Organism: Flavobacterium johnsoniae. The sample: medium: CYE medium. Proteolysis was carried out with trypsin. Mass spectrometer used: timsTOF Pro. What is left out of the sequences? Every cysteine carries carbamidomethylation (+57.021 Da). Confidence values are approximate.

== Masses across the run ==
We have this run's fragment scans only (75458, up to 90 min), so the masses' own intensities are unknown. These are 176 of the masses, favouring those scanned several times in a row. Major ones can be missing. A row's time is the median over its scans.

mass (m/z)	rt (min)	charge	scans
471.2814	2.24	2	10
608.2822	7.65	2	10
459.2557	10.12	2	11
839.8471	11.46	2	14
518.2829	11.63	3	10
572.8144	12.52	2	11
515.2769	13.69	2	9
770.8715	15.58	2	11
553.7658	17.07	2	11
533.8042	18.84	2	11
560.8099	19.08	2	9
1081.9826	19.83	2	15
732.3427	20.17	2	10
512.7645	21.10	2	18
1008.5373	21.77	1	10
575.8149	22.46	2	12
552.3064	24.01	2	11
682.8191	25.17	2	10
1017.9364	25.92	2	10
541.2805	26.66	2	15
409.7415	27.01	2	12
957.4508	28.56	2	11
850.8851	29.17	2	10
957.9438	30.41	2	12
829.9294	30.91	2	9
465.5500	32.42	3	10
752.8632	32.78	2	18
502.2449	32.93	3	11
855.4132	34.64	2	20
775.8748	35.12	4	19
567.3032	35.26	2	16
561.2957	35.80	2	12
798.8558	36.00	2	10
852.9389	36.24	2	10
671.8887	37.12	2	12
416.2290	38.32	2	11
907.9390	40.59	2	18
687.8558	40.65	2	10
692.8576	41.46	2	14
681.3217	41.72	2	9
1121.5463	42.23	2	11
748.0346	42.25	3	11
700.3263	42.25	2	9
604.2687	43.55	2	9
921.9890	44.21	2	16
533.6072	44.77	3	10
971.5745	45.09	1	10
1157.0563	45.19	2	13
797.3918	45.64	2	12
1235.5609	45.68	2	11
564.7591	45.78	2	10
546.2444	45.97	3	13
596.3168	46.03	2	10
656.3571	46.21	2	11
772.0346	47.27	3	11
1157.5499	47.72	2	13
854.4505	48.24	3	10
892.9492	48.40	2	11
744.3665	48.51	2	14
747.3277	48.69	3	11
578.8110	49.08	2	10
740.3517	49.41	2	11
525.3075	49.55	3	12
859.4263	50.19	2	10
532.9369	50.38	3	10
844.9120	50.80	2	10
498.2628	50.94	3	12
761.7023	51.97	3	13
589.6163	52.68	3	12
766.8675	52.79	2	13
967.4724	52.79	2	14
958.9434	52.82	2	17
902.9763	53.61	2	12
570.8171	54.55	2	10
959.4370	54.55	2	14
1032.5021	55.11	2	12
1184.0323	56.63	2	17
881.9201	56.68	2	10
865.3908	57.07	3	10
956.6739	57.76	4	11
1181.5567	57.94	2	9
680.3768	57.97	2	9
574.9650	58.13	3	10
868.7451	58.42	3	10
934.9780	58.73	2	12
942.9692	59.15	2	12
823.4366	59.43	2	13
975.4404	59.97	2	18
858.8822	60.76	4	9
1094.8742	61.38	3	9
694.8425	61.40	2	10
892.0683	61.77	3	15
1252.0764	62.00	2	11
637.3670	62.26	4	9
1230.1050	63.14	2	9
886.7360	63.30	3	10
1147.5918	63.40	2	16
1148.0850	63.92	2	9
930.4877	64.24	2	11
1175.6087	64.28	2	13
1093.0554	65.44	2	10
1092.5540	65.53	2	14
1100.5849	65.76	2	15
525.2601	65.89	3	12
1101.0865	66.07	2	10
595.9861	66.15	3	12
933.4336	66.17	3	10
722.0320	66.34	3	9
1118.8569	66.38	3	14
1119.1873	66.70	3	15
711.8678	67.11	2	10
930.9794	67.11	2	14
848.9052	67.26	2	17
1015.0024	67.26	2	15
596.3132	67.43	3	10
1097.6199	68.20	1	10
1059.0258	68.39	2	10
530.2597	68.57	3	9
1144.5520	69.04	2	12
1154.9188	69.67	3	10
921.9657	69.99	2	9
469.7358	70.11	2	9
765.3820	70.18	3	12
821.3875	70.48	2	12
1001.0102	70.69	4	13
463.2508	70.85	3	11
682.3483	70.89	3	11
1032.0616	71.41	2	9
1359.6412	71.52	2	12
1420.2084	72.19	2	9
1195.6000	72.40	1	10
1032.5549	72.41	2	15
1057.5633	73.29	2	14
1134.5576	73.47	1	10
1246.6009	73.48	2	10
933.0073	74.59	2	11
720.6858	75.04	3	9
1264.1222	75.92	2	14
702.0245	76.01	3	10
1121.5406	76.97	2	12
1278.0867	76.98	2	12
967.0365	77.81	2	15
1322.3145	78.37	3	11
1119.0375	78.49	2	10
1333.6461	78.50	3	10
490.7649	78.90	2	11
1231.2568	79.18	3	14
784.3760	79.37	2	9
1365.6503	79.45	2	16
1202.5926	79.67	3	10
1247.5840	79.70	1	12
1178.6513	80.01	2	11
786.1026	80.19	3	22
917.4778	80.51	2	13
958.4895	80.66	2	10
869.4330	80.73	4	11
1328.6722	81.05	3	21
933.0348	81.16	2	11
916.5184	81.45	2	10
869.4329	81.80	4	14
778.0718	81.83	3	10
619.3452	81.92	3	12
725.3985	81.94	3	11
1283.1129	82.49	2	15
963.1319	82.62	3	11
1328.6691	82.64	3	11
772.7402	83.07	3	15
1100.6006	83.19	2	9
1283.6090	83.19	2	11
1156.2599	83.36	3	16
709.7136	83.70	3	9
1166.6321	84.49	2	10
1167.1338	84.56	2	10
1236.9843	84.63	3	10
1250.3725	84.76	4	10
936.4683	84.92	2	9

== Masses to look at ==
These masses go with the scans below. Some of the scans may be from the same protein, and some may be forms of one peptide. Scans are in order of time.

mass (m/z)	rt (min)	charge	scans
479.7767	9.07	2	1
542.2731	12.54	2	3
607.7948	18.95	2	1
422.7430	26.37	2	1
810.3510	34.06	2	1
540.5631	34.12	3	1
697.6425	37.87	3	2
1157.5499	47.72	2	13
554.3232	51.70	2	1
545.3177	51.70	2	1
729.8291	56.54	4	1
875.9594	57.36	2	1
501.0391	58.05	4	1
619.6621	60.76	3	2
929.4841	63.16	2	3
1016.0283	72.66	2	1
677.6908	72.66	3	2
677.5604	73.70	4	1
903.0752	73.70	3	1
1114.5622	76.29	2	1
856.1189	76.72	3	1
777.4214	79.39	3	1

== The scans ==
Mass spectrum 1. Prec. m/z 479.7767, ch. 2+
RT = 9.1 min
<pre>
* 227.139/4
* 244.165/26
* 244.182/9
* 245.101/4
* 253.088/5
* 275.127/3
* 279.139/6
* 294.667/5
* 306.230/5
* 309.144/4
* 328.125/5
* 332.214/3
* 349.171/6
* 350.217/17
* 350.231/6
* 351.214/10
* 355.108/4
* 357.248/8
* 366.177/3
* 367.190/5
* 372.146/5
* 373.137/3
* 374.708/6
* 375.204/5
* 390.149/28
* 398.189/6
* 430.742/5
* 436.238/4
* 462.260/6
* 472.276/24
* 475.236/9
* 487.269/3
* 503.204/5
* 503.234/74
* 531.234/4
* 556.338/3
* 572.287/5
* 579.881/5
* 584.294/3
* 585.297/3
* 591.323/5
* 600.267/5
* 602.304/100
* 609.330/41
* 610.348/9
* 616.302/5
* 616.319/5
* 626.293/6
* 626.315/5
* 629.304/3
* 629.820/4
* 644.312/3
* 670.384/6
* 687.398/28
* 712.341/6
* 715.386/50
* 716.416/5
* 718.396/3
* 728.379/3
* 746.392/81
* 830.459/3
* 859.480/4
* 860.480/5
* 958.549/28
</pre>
Proposed peptide: VIHHDIPK [0.99]
Protein: DNA helicase RecQ (Fjoh_0281, A5FNA4)
Marked peaks:
y2-NH3 227.14
y2 244.17
b3 350.22
y3 357.25
internal HDI 366.18
internal HHD 390.15
y4 472.28
b4 487.27
internal IHHD 503.23
b5-H2O 584.29
y5-H2O 591.32
b5 602.30
y5 609.33
b6 715.39
y6-H2O 728.38
y6 746.39
y7 859.48
p 958.55

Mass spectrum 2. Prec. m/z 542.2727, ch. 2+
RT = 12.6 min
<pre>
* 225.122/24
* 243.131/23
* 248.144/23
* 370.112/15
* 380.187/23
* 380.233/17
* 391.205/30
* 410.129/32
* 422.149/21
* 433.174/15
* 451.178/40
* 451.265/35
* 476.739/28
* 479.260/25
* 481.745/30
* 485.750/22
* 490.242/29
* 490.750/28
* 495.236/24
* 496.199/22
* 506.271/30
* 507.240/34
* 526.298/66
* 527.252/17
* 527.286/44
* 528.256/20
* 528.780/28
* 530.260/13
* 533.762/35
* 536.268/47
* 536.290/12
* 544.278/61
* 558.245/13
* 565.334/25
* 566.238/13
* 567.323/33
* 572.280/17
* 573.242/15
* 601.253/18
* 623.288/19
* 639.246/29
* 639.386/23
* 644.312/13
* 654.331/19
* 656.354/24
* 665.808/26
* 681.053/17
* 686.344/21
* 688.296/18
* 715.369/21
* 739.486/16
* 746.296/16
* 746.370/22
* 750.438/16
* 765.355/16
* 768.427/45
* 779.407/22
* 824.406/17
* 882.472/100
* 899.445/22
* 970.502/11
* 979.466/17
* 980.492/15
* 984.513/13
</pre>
Proposed peptide: NSNEIEIHK [0.98]
Protein: DNA helicase RecQ (Fjoh_0281, A5FNA4)
Marked peaks:
y3-NH3 380.23
y8-NH3²⁺ 476.74
y4 526.30
a5 530.26
p-NH3²⁺ 533.76
b5 558.25
y5 639.39
y6 768.43
y7 882.47

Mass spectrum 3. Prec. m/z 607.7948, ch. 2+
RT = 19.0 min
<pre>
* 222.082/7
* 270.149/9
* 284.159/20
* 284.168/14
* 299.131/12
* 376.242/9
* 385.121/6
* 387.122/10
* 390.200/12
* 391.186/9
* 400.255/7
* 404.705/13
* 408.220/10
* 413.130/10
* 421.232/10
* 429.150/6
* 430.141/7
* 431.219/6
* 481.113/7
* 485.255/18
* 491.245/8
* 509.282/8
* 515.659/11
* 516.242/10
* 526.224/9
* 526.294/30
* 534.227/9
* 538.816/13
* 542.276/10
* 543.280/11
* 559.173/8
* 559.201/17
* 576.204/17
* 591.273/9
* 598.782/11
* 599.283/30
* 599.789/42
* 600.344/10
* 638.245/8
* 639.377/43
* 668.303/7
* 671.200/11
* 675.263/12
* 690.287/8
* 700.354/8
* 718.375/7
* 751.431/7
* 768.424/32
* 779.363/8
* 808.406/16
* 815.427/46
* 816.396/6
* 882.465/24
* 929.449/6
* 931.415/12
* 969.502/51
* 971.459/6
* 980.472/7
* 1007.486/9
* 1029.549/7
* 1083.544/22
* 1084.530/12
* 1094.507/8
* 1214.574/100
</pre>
Relative to scan 2, the neutral mass is about 131.04 Da heavier. Recurring here: scan 2's y4, y5, y6 and y7.
Proposed peptide: MNSNEIEIHK [0.99]
Protein: DNA helicase RecQ (Fjoh_0281, A5FNA4)
Marked peaks:
y2 284.17
b4-H2O 429.15
b4-NH3 430.14
y8²⁺ 485.26
b9-NH3²⁺ 526.22
y4 526.29
y9²⁺ 542.28
b5-NH3 559.17
b5 576.20
p-H2O²⁺ 598.78
p-NH3²⁺ 599.28
p-NH3²⁺ isotope 599.79
y5 639.38
y6 768.42
y7 882.47
b8 931.42
y8 969.50
y9 1083.54
p 1214.57

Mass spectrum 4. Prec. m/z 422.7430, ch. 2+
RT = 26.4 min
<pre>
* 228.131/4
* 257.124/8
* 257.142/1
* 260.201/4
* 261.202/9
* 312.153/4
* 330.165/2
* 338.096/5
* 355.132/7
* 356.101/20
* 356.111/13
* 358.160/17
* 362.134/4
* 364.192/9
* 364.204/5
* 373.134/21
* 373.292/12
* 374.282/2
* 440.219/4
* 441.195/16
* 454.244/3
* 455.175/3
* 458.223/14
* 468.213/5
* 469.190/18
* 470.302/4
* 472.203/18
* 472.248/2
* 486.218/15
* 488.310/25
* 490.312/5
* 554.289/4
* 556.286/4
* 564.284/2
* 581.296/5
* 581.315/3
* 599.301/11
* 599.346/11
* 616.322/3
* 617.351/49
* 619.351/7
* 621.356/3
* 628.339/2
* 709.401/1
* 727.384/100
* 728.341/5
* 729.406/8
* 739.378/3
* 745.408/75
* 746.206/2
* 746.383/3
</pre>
Proposed peptide: VQEDILK [0.95]
Protein: DNA helicase RecQ (Fjoh_0281, A5FNA4)
Marked peaks:
b2 228.13
y2 260.20
internal EDI 358.16
y6-H2O²⁺ 364.20
internal QED 373.13
b4-NH3 455.18
y4-H2O 470.30
b4 472.20
internal QEDI 486.22
y4 488.31
y5-H2O 599.35
y5 617.35
y6 745.41

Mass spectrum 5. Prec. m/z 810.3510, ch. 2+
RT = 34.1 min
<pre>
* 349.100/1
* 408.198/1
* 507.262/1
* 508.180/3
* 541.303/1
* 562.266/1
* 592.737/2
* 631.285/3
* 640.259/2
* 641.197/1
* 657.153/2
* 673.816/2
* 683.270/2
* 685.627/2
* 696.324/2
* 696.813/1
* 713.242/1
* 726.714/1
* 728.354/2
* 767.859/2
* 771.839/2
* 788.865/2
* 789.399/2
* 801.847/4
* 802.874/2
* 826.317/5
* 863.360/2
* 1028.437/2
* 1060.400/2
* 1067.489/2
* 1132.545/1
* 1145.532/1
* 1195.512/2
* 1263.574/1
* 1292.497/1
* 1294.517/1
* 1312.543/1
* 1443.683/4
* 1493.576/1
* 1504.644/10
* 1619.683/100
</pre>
Proposed peptide: DGGEGHCLAYYSYK [0.90]
Protein: DNA helicase RecQ (Fjoh_0281, A5FNA4)
Marked peaks:
y10²⁺ 631.29
b7 713.24
b8 826.32
b10 1060.40
y8 1067.49
b12-H2O 1292.50
y13 1504.64
p 1619.68

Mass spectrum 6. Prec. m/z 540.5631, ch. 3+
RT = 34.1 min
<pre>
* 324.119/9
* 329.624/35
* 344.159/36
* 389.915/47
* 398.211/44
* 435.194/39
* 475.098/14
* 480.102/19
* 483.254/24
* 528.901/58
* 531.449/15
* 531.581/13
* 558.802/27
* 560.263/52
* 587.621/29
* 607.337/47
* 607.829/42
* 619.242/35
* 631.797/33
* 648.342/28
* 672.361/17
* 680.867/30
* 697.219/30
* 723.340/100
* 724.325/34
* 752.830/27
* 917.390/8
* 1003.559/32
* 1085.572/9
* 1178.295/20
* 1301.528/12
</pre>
Proposed peptide: DGGEGHCLAYYSYK [0.90]
Protein: DNA helicase RecQ (Fjoh_0281, A5FNA4)
Marked peaks:
y4 560.26
y5 723.34
y12²⁺ 724.33
y13²⁺ 752.83

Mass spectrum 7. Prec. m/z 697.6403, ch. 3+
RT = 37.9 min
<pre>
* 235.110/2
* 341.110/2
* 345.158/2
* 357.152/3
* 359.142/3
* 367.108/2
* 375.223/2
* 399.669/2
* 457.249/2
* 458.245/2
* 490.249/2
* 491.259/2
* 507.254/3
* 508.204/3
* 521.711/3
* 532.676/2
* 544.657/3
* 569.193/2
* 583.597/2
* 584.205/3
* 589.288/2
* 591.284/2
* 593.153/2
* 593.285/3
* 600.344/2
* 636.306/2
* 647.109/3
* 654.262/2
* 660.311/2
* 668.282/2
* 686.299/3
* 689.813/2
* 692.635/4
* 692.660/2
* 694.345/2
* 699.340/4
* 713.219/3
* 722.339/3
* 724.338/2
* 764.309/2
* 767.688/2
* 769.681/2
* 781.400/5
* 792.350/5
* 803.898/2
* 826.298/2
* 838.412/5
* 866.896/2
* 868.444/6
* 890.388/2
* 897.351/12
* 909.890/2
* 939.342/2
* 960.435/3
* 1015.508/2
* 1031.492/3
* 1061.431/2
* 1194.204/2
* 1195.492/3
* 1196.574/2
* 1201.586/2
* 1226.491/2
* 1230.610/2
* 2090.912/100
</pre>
Proposed peptide: DGGEGHCLAYYSYKDVEK [0.90]
Protein: DNA helicase RecQ (Fjoh_0281, A5FNA4)
Marked peaks:
b4-H2O 341.11
y3 375.22
y4 490.25
y8-H2O²⁺ 507.25
b10-H2O²⁺ 521.71
y5-H2O 600.34
b7 713.22
y6 781.40
b8 826.30
y14²⁺ 866.90
y7 868.44
b9 897.35
y8 1031.49

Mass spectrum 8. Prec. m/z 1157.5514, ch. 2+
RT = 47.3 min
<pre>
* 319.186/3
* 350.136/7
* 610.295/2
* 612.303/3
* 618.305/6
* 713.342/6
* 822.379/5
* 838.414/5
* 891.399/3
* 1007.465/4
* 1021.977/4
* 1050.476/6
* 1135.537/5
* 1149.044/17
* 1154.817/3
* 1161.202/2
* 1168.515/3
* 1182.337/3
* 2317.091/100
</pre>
Proposed peptide: unidentified

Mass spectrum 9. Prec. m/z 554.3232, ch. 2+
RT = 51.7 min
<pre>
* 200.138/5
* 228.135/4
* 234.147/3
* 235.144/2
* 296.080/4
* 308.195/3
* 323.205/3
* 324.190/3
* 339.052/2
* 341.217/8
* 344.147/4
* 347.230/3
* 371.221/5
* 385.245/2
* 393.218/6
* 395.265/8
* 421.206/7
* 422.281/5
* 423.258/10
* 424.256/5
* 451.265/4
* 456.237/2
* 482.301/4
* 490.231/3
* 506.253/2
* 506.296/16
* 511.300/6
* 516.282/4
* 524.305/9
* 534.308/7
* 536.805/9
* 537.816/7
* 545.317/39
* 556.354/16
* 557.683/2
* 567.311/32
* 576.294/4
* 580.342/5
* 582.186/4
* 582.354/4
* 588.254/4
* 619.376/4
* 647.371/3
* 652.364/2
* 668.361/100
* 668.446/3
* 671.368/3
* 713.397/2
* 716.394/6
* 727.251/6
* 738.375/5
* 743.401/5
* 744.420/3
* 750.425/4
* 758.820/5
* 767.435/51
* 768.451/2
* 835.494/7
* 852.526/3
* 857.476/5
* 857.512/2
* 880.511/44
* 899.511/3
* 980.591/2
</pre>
Proposed peptide: QVLVTGYLSK [0.99]
Protein: DNA helicase RecQ (Fjoh_0281, A5FNA4)
Marked peaks:
a2 200.14
b2 228.14
y2 234.15
b3-H2O 323.21
b3-NH3 324.19
b3 341.22
y3 347.23
internal VTGY 421.21
b4-H2O 422.28
b4-NH3 423.26
b5-NH3 524.31
p-H2O²⁺ 545.32
y5 567.31
b6-H2O 580.34
y6 668.36
b7-H2O 743.40
y7 767.44
b8-NH3 857.48
y8 880.51

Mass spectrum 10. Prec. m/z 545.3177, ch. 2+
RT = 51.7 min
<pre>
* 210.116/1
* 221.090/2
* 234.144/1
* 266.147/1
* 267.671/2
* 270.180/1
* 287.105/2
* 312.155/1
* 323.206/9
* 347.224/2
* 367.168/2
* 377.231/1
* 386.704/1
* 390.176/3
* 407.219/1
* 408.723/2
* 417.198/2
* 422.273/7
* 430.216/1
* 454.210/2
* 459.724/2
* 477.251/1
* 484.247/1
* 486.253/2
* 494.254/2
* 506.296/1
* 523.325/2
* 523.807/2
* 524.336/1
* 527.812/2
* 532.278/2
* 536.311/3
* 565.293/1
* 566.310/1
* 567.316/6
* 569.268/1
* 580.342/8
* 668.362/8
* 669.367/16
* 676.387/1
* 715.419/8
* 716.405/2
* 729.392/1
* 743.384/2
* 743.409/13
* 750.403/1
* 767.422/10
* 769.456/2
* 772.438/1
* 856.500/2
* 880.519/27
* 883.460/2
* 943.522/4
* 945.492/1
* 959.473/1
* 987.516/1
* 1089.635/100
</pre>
Proposed peptide: none found

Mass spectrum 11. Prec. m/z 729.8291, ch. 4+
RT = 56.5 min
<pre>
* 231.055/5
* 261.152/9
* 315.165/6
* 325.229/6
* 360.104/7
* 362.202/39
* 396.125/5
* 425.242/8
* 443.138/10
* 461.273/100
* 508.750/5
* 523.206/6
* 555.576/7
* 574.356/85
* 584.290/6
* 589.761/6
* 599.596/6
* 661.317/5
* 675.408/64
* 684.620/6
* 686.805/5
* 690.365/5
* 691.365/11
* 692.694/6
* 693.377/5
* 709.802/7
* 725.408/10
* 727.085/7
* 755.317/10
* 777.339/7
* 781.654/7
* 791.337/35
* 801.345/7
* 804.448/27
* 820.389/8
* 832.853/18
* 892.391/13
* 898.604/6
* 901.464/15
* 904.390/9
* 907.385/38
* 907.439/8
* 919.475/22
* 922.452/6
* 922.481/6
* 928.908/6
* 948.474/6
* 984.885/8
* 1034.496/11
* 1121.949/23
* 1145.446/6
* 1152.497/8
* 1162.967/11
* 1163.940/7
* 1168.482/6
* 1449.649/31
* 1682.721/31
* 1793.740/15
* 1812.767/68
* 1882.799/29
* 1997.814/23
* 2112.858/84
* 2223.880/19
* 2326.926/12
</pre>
Proposed peptide: KPVSFMMSEDHEYTEADDETIVTGGK [0.99]
Protein: DNA helicase RecQ (Fjoh_0281, A5FNA4)
Marked peaks:
y3 261.15
internal VTGG 315.17
b3 325.23
internal DDE 360.10
y4 362.20
y5 461.27
y10-H2O²⁺ 508.75
internal EYTE 523.21
y6 574.36
y7 675.41
b6 690.37
b12²⁺ 709.80
b20³⁺ 781.65
b13²⁺ 791.34
y8 804.45
b14-H2O²⁺ 832.85
y9-H2O 901.46
y9 919.48
y10 1034.50
b10 1152.50
b20-H2O²⁺ 1162.97
b14 1682.72
b15-H2O 1793.74
b16 1882.80
b17 1997.81
b18 2112.86
b19-H2O 2223.88

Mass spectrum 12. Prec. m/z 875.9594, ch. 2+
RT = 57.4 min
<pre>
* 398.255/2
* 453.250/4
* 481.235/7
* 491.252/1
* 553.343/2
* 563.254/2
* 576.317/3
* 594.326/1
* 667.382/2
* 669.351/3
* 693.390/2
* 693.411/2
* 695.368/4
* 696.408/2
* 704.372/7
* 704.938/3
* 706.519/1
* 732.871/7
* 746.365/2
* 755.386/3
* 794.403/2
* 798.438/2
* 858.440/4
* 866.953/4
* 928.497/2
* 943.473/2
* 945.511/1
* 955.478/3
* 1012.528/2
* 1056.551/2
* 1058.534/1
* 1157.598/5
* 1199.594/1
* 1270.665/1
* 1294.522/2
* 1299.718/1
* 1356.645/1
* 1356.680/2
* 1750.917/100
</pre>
Proposed peptide: LTEHIVDFENVGHLK [0.99]
Protein: NAD(P)-binding domain-containing protein (Fjoh_3938, A5FCX2)
Marked peaks:
b4 481.24
y5 553.34
b5-H2O 576.32
b5 594.33
y6 667.38
b6 693.39
y12-H2O²⁺ 695.37
y12²⁺ 704.37
b13²⁺ 746.37
b14-NH3²⁺ 794.40
p-H2O²⁺ 866.95
b8 955.48
y9 1058.53
y10 1157.60
y11 1270.67

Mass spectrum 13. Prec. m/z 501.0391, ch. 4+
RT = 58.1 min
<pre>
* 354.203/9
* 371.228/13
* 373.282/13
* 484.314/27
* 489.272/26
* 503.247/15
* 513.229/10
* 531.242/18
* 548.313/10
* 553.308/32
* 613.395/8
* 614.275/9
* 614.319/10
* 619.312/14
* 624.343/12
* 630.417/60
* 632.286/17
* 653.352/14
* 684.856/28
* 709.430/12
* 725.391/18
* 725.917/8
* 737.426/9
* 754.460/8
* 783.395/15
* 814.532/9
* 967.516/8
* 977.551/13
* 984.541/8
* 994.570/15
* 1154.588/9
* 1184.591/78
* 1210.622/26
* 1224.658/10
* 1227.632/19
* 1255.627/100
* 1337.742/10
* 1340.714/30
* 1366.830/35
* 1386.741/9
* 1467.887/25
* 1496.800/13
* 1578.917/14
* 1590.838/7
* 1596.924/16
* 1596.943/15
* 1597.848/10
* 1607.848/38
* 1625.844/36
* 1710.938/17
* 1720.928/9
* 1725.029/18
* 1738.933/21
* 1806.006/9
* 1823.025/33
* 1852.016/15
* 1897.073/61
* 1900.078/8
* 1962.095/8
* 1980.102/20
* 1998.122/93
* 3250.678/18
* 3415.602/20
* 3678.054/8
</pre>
Proposed peptide: no confident match

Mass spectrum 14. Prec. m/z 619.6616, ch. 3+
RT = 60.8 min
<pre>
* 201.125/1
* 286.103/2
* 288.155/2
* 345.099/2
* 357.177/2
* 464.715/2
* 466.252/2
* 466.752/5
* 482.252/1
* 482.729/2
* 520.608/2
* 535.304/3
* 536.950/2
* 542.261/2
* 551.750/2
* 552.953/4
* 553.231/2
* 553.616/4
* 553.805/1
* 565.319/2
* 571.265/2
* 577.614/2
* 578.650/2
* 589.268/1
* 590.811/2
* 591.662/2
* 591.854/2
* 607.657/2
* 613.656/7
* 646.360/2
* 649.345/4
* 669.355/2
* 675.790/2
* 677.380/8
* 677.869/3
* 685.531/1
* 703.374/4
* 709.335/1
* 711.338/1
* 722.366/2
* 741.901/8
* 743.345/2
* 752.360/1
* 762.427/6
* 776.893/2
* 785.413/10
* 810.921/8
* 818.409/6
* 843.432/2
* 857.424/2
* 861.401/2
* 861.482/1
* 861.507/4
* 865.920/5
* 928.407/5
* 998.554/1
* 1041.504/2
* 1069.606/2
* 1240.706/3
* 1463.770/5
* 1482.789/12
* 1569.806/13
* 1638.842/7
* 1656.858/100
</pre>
Proposed peptide: SLSSENGIAHVLNSSLTK [0.99]
Protein: DNA helicase RecQ (Fjoh_0281, A5FNA4)
Marked peaks:
b2 201.13
b3 288.16
b4-H2O 357.18
y5 535.30
y16³⁺ 552.95
y11²⁺ 591.85
p-H2O³⁺ 613.66
y6 649.35
y13²⁺ 677.38
y14²⁺ 741.90
y7 762.43
y15-NH3²⁺ 776.89
y15²⁺ 785.41
y8 861.51
y9 998.55
y10 1069.61
y14 1482.79
y15 1569.81
y16-H2O 1638.84
y16 1656.86

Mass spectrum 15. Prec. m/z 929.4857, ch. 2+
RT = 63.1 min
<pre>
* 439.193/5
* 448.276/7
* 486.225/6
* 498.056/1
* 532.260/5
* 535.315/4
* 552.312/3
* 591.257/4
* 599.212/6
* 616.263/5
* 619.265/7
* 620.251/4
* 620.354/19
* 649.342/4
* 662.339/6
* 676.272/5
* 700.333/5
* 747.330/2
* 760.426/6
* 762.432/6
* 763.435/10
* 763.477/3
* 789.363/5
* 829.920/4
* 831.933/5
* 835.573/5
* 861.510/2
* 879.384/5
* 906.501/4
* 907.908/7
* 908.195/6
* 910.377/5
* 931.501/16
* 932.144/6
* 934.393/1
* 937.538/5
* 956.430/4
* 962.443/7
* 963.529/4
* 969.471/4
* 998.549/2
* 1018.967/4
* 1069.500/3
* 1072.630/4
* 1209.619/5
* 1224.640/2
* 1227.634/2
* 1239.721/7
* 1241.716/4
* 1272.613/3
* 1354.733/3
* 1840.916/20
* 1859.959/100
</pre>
Against scan 14, the neutral mass is about 0.99 Da heavier. Recurring here: scan 14's y5, y6, y7, y8 and y9.
Proposed peptide: SLSSEN(deam)GIAHVLNSSLTK [0.99]
Protein: DNA helicase RecQ (Fjoh_0281, A5FNA4)
Marked peaks:
y4 448.28
b5-H2O 486.23
y5 535.32
b6 619.27
y12²⁺ 620.35
y6 649.34
b13²⁺ 662.34
b7 676.27
y7 762.43
b8 789.36
y8 861.51
y9 998.55
b12 1209.62
y12 1239.72
y13 1354.73

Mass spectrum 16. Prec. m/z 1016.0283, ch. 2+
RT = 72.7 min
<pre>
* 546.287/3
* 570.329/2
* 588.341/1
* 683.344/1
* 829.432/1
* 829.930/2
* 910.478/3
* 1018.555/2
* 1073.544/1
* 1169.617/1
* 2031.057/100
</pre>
Proposed peptide: YPITLQELYNIHGVGEGK [0.90]
Protein: DNA helicase RecQ (Fjoh_0281, A5FNA4)
Marked peaks:
y6 546.29
b5-H2O 570.33
b5 588.34
y7 683.34
y15²⁺ 829.43
y15²⁺ isotope 829.93
y9 910.48
y10 1073.54
y11-NH3 1169.62
p 2031.06

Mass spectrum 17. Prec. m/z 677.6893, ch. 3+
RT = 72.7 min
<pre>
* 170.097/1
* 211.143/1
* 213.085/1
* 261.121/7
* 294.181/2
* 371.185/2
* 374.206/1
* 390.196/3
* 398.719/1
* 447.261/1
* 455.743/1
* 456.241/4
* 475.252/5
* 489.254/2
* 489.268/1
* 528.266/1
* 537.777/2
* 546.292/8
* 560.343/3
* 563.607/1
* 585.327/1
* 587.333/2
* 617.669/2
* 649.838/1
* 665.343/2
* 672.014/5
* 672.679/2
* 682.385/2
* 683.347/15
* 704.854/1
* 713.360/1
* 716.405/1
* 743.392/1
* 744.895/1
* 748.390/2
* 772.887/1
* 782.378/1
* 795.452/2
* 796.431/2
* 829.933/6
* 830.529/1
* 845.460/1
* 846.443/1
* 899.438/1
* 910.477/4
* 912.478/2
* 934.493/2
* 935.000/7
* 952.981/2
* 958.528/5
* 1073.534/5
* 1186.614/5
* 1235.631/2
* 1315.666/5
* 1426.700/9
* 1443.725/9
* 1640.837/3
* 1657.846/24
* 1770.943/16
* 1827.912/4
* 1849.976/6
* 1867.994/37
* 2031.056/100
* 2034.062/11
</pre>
The same neutral mass as scan 16, at another charge and at about the same time. The peaks in common include that scan's y6, y7, y9 and y10.
Proposed peptide: YPITLQELYNIHGVGEGK [0.99]
Protein: DNA helicase RecQ (Fjoh_0281, A5FNA4)
Marked peaks:
internal PI 211.14
b2 261.12
b3 374.21
y4 390.20
y8²⁺ 398.72
a4 447.26
y9²⁺ 455.74
b4 475.25
y5 489.27
y10-H2O²⁺ 528.27
y6 546.29
y7-H2O 665.34
p-NH3³⁺ 672.01
y7 683.35
y13-H2O²⁺ 713.36
b6 716.41
b12²⁺ 743.39
y8 796.43
y9 910.48
y17²⁺ 934.49
b8 958.53
y10 1073.53
y11 1186.61
b10 1235.63
y12 1315.67
y13-NH3 1426.70
y13 1443.73
y15-NH3 1640.84
y15 1657.85
y16 1770.94
b16 1827.91
y17-H2O 1849.98
y17 1867.99
p 2031.06

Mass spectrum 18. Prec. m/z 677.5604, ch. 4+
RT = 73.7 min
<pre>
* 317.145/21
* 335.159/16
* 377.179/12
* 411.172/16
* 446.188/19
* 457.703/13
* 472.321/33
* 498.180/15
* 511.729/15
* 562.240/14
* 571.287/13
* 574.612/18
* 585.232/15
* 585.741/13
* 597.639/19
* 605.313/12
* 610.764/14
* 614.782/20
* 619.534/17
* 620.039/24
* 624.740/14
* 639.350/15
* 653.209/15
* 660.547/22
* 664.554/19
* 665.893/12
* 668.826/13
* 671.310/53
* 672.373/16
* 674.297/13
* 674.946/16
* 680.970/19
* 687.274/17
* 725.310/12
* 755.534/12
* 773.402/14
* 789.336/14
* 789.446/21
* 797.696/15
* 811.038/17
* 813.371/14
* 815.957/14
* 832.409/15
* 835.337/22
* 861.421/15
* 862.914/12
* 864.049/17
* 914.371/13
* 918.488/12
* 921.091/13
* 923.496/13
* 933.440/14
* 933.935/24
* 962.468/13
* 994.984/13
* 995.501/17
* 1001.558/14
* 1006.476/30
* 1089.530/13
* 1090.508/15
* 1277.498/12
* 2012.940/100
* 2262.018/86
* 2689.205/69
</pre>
Proposed peptide: TDTQSYFGSGSDHDEKYWMALLR [0.60]
Protein: DNA helicase RecQ (Fjoh_0281, A5FNA4), if the peptide is right
Marked peaks:
internal TQS 317.15
b4 446.19
y4 472.32
y17³⁺ 671.31
y6 789.45
y13²⁺ 832.41
y17²⁺ 1006.48
y19 2262.02

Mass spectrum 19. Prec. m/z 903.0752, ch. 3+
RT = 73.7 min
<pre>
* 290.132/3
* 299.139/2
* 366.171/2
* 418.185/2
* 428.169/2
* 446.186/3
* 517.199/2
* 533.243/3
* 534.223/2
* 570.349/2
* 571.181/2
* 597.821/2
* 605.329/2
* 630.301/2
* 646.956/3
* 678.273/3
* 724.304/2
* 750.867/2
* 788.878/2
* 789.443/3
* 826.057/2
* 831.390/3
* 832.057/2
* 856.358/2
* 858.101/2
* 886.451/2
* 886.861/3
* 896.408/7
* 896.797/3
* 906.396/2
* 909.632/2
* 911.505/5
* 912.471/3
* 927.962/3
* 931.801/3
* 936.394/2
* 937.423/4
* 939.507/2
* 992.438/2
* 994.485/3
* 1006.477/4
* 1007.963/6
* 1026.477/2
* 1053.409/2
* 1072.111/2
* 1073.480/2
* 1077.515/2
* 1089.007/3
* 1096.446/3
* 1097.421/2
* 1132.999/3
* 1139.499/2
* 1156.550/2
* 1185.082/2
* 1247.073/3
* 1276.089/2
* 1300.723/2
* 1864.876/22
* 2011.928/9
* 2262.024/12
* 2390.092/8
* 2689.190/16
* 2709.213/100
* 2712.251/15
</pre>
Proposed peptide: TDTQSYFGSGSDHDEKYWMALLR [0.90]
Protein: DNA helicase RecQ (Fjoh_0281, A5FNA4)
Marked peaks:
a3 290.13
b4-H2O 428.17
b4 446.19
y9²⁺ 605.33
b6-H2O 678.27
y12²⁺ 788.88
y6 789.44
y17²⁺ 1006.48
y16 1864.88
y17 2011.93
y19 2262.02
y20 2390.09

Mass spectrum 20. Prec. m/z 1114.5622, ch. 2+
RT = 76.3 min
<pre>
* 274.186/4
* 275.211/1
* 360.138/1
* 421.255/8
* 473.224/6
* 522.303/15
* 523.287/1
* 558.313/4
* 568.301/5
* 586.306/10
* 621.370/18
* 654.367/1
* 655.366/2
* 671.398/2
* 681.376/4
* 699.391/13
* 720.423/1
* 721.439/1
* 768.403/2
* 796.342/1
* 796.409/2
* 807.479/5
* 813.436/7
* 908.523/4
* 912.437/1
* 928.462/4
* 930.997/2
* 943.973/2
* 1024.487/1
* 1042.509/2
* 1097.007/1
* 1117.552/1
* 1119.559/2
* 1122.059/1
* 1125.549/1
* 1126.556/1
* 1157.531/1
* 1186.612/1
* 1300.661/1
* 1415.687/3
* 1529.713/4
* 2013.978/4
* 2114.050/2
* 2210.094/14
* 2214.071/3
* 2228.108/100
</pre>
Proposed peptide: LTEELLNDNDYTSVVTFVR [0.99]
Protein: NAD(P)-binding domain-containing protein (Fjoh_3938, A5FCX2)
Marked peaks:
y2 274.19
internal TEE 360.14
y3 421.26
b4 473.22
y4 522.30
a5 558.31
b5-H2O 568.30
b5 586.31
y5 621.37
a6 671.40
b6-H2O 681.38
b6 699.39
b7-NH3 796.41
y7 807.48
b7 813.44
y8 908.52
b8 928.46
b9-H2O 1024.49
b9 1042.51
b10 1157.53
y10 1186.61
y11 1300.66
y12 1415.69
y13 1529.71
y17 2013.98
p 2228.11

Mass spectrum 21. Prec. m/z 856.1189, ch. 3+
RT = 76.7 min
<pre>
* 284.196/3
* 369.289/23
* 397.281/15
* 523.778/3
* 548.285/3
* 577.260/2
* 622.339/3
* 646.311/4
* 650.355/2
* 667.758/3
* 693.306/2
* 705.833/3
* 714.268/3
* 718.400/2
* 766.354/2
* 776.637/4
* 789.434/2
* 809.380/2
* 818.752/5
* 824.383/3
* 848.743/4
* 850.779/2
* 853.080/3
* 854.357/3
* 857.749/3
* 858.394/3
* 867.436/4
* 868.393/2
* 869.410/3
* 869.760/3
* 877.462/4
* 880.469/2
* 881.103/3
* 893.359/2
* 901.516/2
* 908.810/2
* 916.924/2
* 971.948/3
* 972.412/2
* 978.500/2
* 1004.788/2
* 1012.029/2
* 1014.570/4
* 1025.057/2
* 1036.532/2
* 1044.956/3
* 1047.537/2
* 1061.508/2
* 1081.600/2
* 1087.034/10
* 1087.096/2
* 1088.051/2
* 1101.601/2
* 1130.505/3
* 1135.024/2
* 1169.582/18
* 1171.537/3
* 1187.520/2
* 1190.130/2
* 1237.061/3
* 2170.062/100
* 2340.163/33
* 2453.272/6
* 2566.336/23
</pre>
Proposed peptide: ILGIPDEFIEHGTVQQLQQLCK [0.90]
Protein: 1-deoxy-D-xylulose-5-phosphate synthase (dxs, A5FJQ7)
Marked peaks:
b3 284.20
a4 369.29
b4 397.28
y4 548.29
y6 789.43
y18 2170.06
y20 2340.16
y21 2453.27
p 2566.34

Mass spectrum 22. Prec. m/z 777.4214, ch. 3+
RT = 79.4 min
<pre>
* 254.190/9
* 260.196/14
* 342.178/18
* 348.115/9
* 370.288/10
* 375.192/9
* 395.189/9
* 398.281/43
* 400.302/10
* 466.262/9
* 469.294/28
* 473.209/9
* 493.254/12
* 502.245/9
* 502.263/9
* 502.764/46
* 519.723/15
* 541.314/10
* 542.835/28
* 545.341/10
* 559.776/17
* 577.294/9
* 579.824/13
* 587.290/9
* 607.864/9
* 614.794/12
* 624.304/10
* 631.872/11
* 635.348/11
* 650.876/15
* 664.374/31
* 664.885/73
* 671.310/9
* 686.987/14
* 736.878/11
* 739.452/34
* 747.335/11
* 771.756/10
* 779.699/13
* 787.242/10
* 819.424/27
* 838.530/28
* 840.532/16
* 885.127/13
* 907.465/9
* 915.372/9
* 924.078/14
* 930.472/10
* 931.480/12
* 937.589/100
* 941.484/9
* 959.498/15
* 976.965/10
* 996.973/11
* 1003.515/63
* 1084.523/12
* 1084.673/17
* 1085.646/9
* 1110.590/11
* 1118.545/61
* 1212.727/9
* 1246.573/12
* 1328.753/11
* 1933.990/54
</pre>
Proposed peptide: KLGVPPFVVFQDPSLEDMALK [0.99]
Protein: DNA helicase RecQ (Fjoh_0281, A5FNA4)
Marked peaks:
y2 260.20
b4 398.28
b9²⁺ 469.29
y9-H2O²⁺ 493.25
y9²⁺ 502.26
b10²⁺ 542.84
y10²⁺ 559.78
y5 577.29
y11-H2O²⁺ 614.79
b12²⁺ 664.37
b7 739.45
p-NH3³⁺ 771.76
y7 819.42
b8 838.53
b9 937.59
y9 1003.52
b10 1084.67
y10 1118.55
b11 1212.73

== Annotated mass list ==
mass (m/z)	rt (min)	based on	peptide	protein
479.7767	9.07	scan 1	VIHHDIPK	DNA helicase RecQ (A5FNA4)
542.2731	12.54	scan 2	NSNEIEIHK	DNA helicase RecQ (A5FNA4)
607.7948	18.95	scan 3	MNSNEIEIHK	DNA helicase RecQ (A5FNA4)
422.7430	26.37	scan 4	VQEDILK	DNA helicase RecQ (A5FNA4)
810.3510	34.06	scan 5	DGGEGHCLAYYSYK	DNA helicase RecQ (A5FNA4)
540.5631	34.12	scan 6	DGGEGHCLAYYSYK	DNA helicase RecQ (A5FNA4)
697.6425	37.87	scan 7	DGGEGHCLAYYSYKDVEK	DNA helicase RecQ (A5FNA4)
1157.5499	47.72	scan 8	unknown	-
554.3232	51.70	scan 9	QVLVTGYLSK	DNA helicase RecQ (A5FNA4)
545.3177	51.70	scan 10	unknown	-
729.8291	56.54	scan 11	KPVSFMMSEDHEYTEADDETIVTGGK	DNA helicase RecQ (A5FNA4)
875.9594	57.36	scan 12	LTEHIVDFENVGHLK	NAD(P)-binding domain-containing protein (A5FCX2)
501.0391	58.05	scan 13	unknown	-
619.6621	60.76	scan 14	SLSSENGIAHVLNSSLTK	DNA helicase RecQ (A5FNA4)
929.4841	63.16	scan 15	SLSSEN(deam)GIAHVLNSSLTK	DNA helicase RecQ (A5FNA4)
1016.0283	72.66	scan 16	YPITLQELYNIHGVGEGK	DNA helicase RecQ (A5FNA4)
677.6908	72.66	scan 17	YPITLQELYNIHGVGEGK	DNA helicase RecQ (A5FNA4)
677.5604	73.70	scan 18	TDTQSYFGSGSDHDEKYWMALLR (uncertain)	DNA helicase RecQ (A5FNA4), if the peptide is right
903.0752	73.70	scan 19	TDTQSYFGSGSDHDEKYWMALLR	DNA helicase RecQ (A5FNA4)
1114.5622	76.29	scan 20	LTEELLNDNDYTSVVTFVR	NAD(P)-binding domain-containing protein (A5FCX2)
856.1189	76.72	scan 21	ILGIPDEFIEHGTVQQLQQLCK	dxs
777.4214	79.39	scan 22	KLGVPPFVVFQDPSLEDMALK	DNA helicase RecQ (A5FNA4)

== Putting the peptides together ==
- Scans 1, 2, 3, 4, 5, 6, 7, 9, 11, 14, 15, 16, 17, 19 and 22: 12 peptides of DNA helicase RecQ (Fjoh_0281, A5FNA4). These scans cover residues 1-10, 82-99, 186-192, 307-314, 329-346, 454-486, 506-531 and 554-592 of its 731 residues. Scan 18 may belong here too.
- Scans 12 and 20: 2 peptides of NAD(P)-binding domain-containing protein (Fjoh_3938, A5FCX2). These scans cover residues 16-34 and 44-58 of its 212 residues.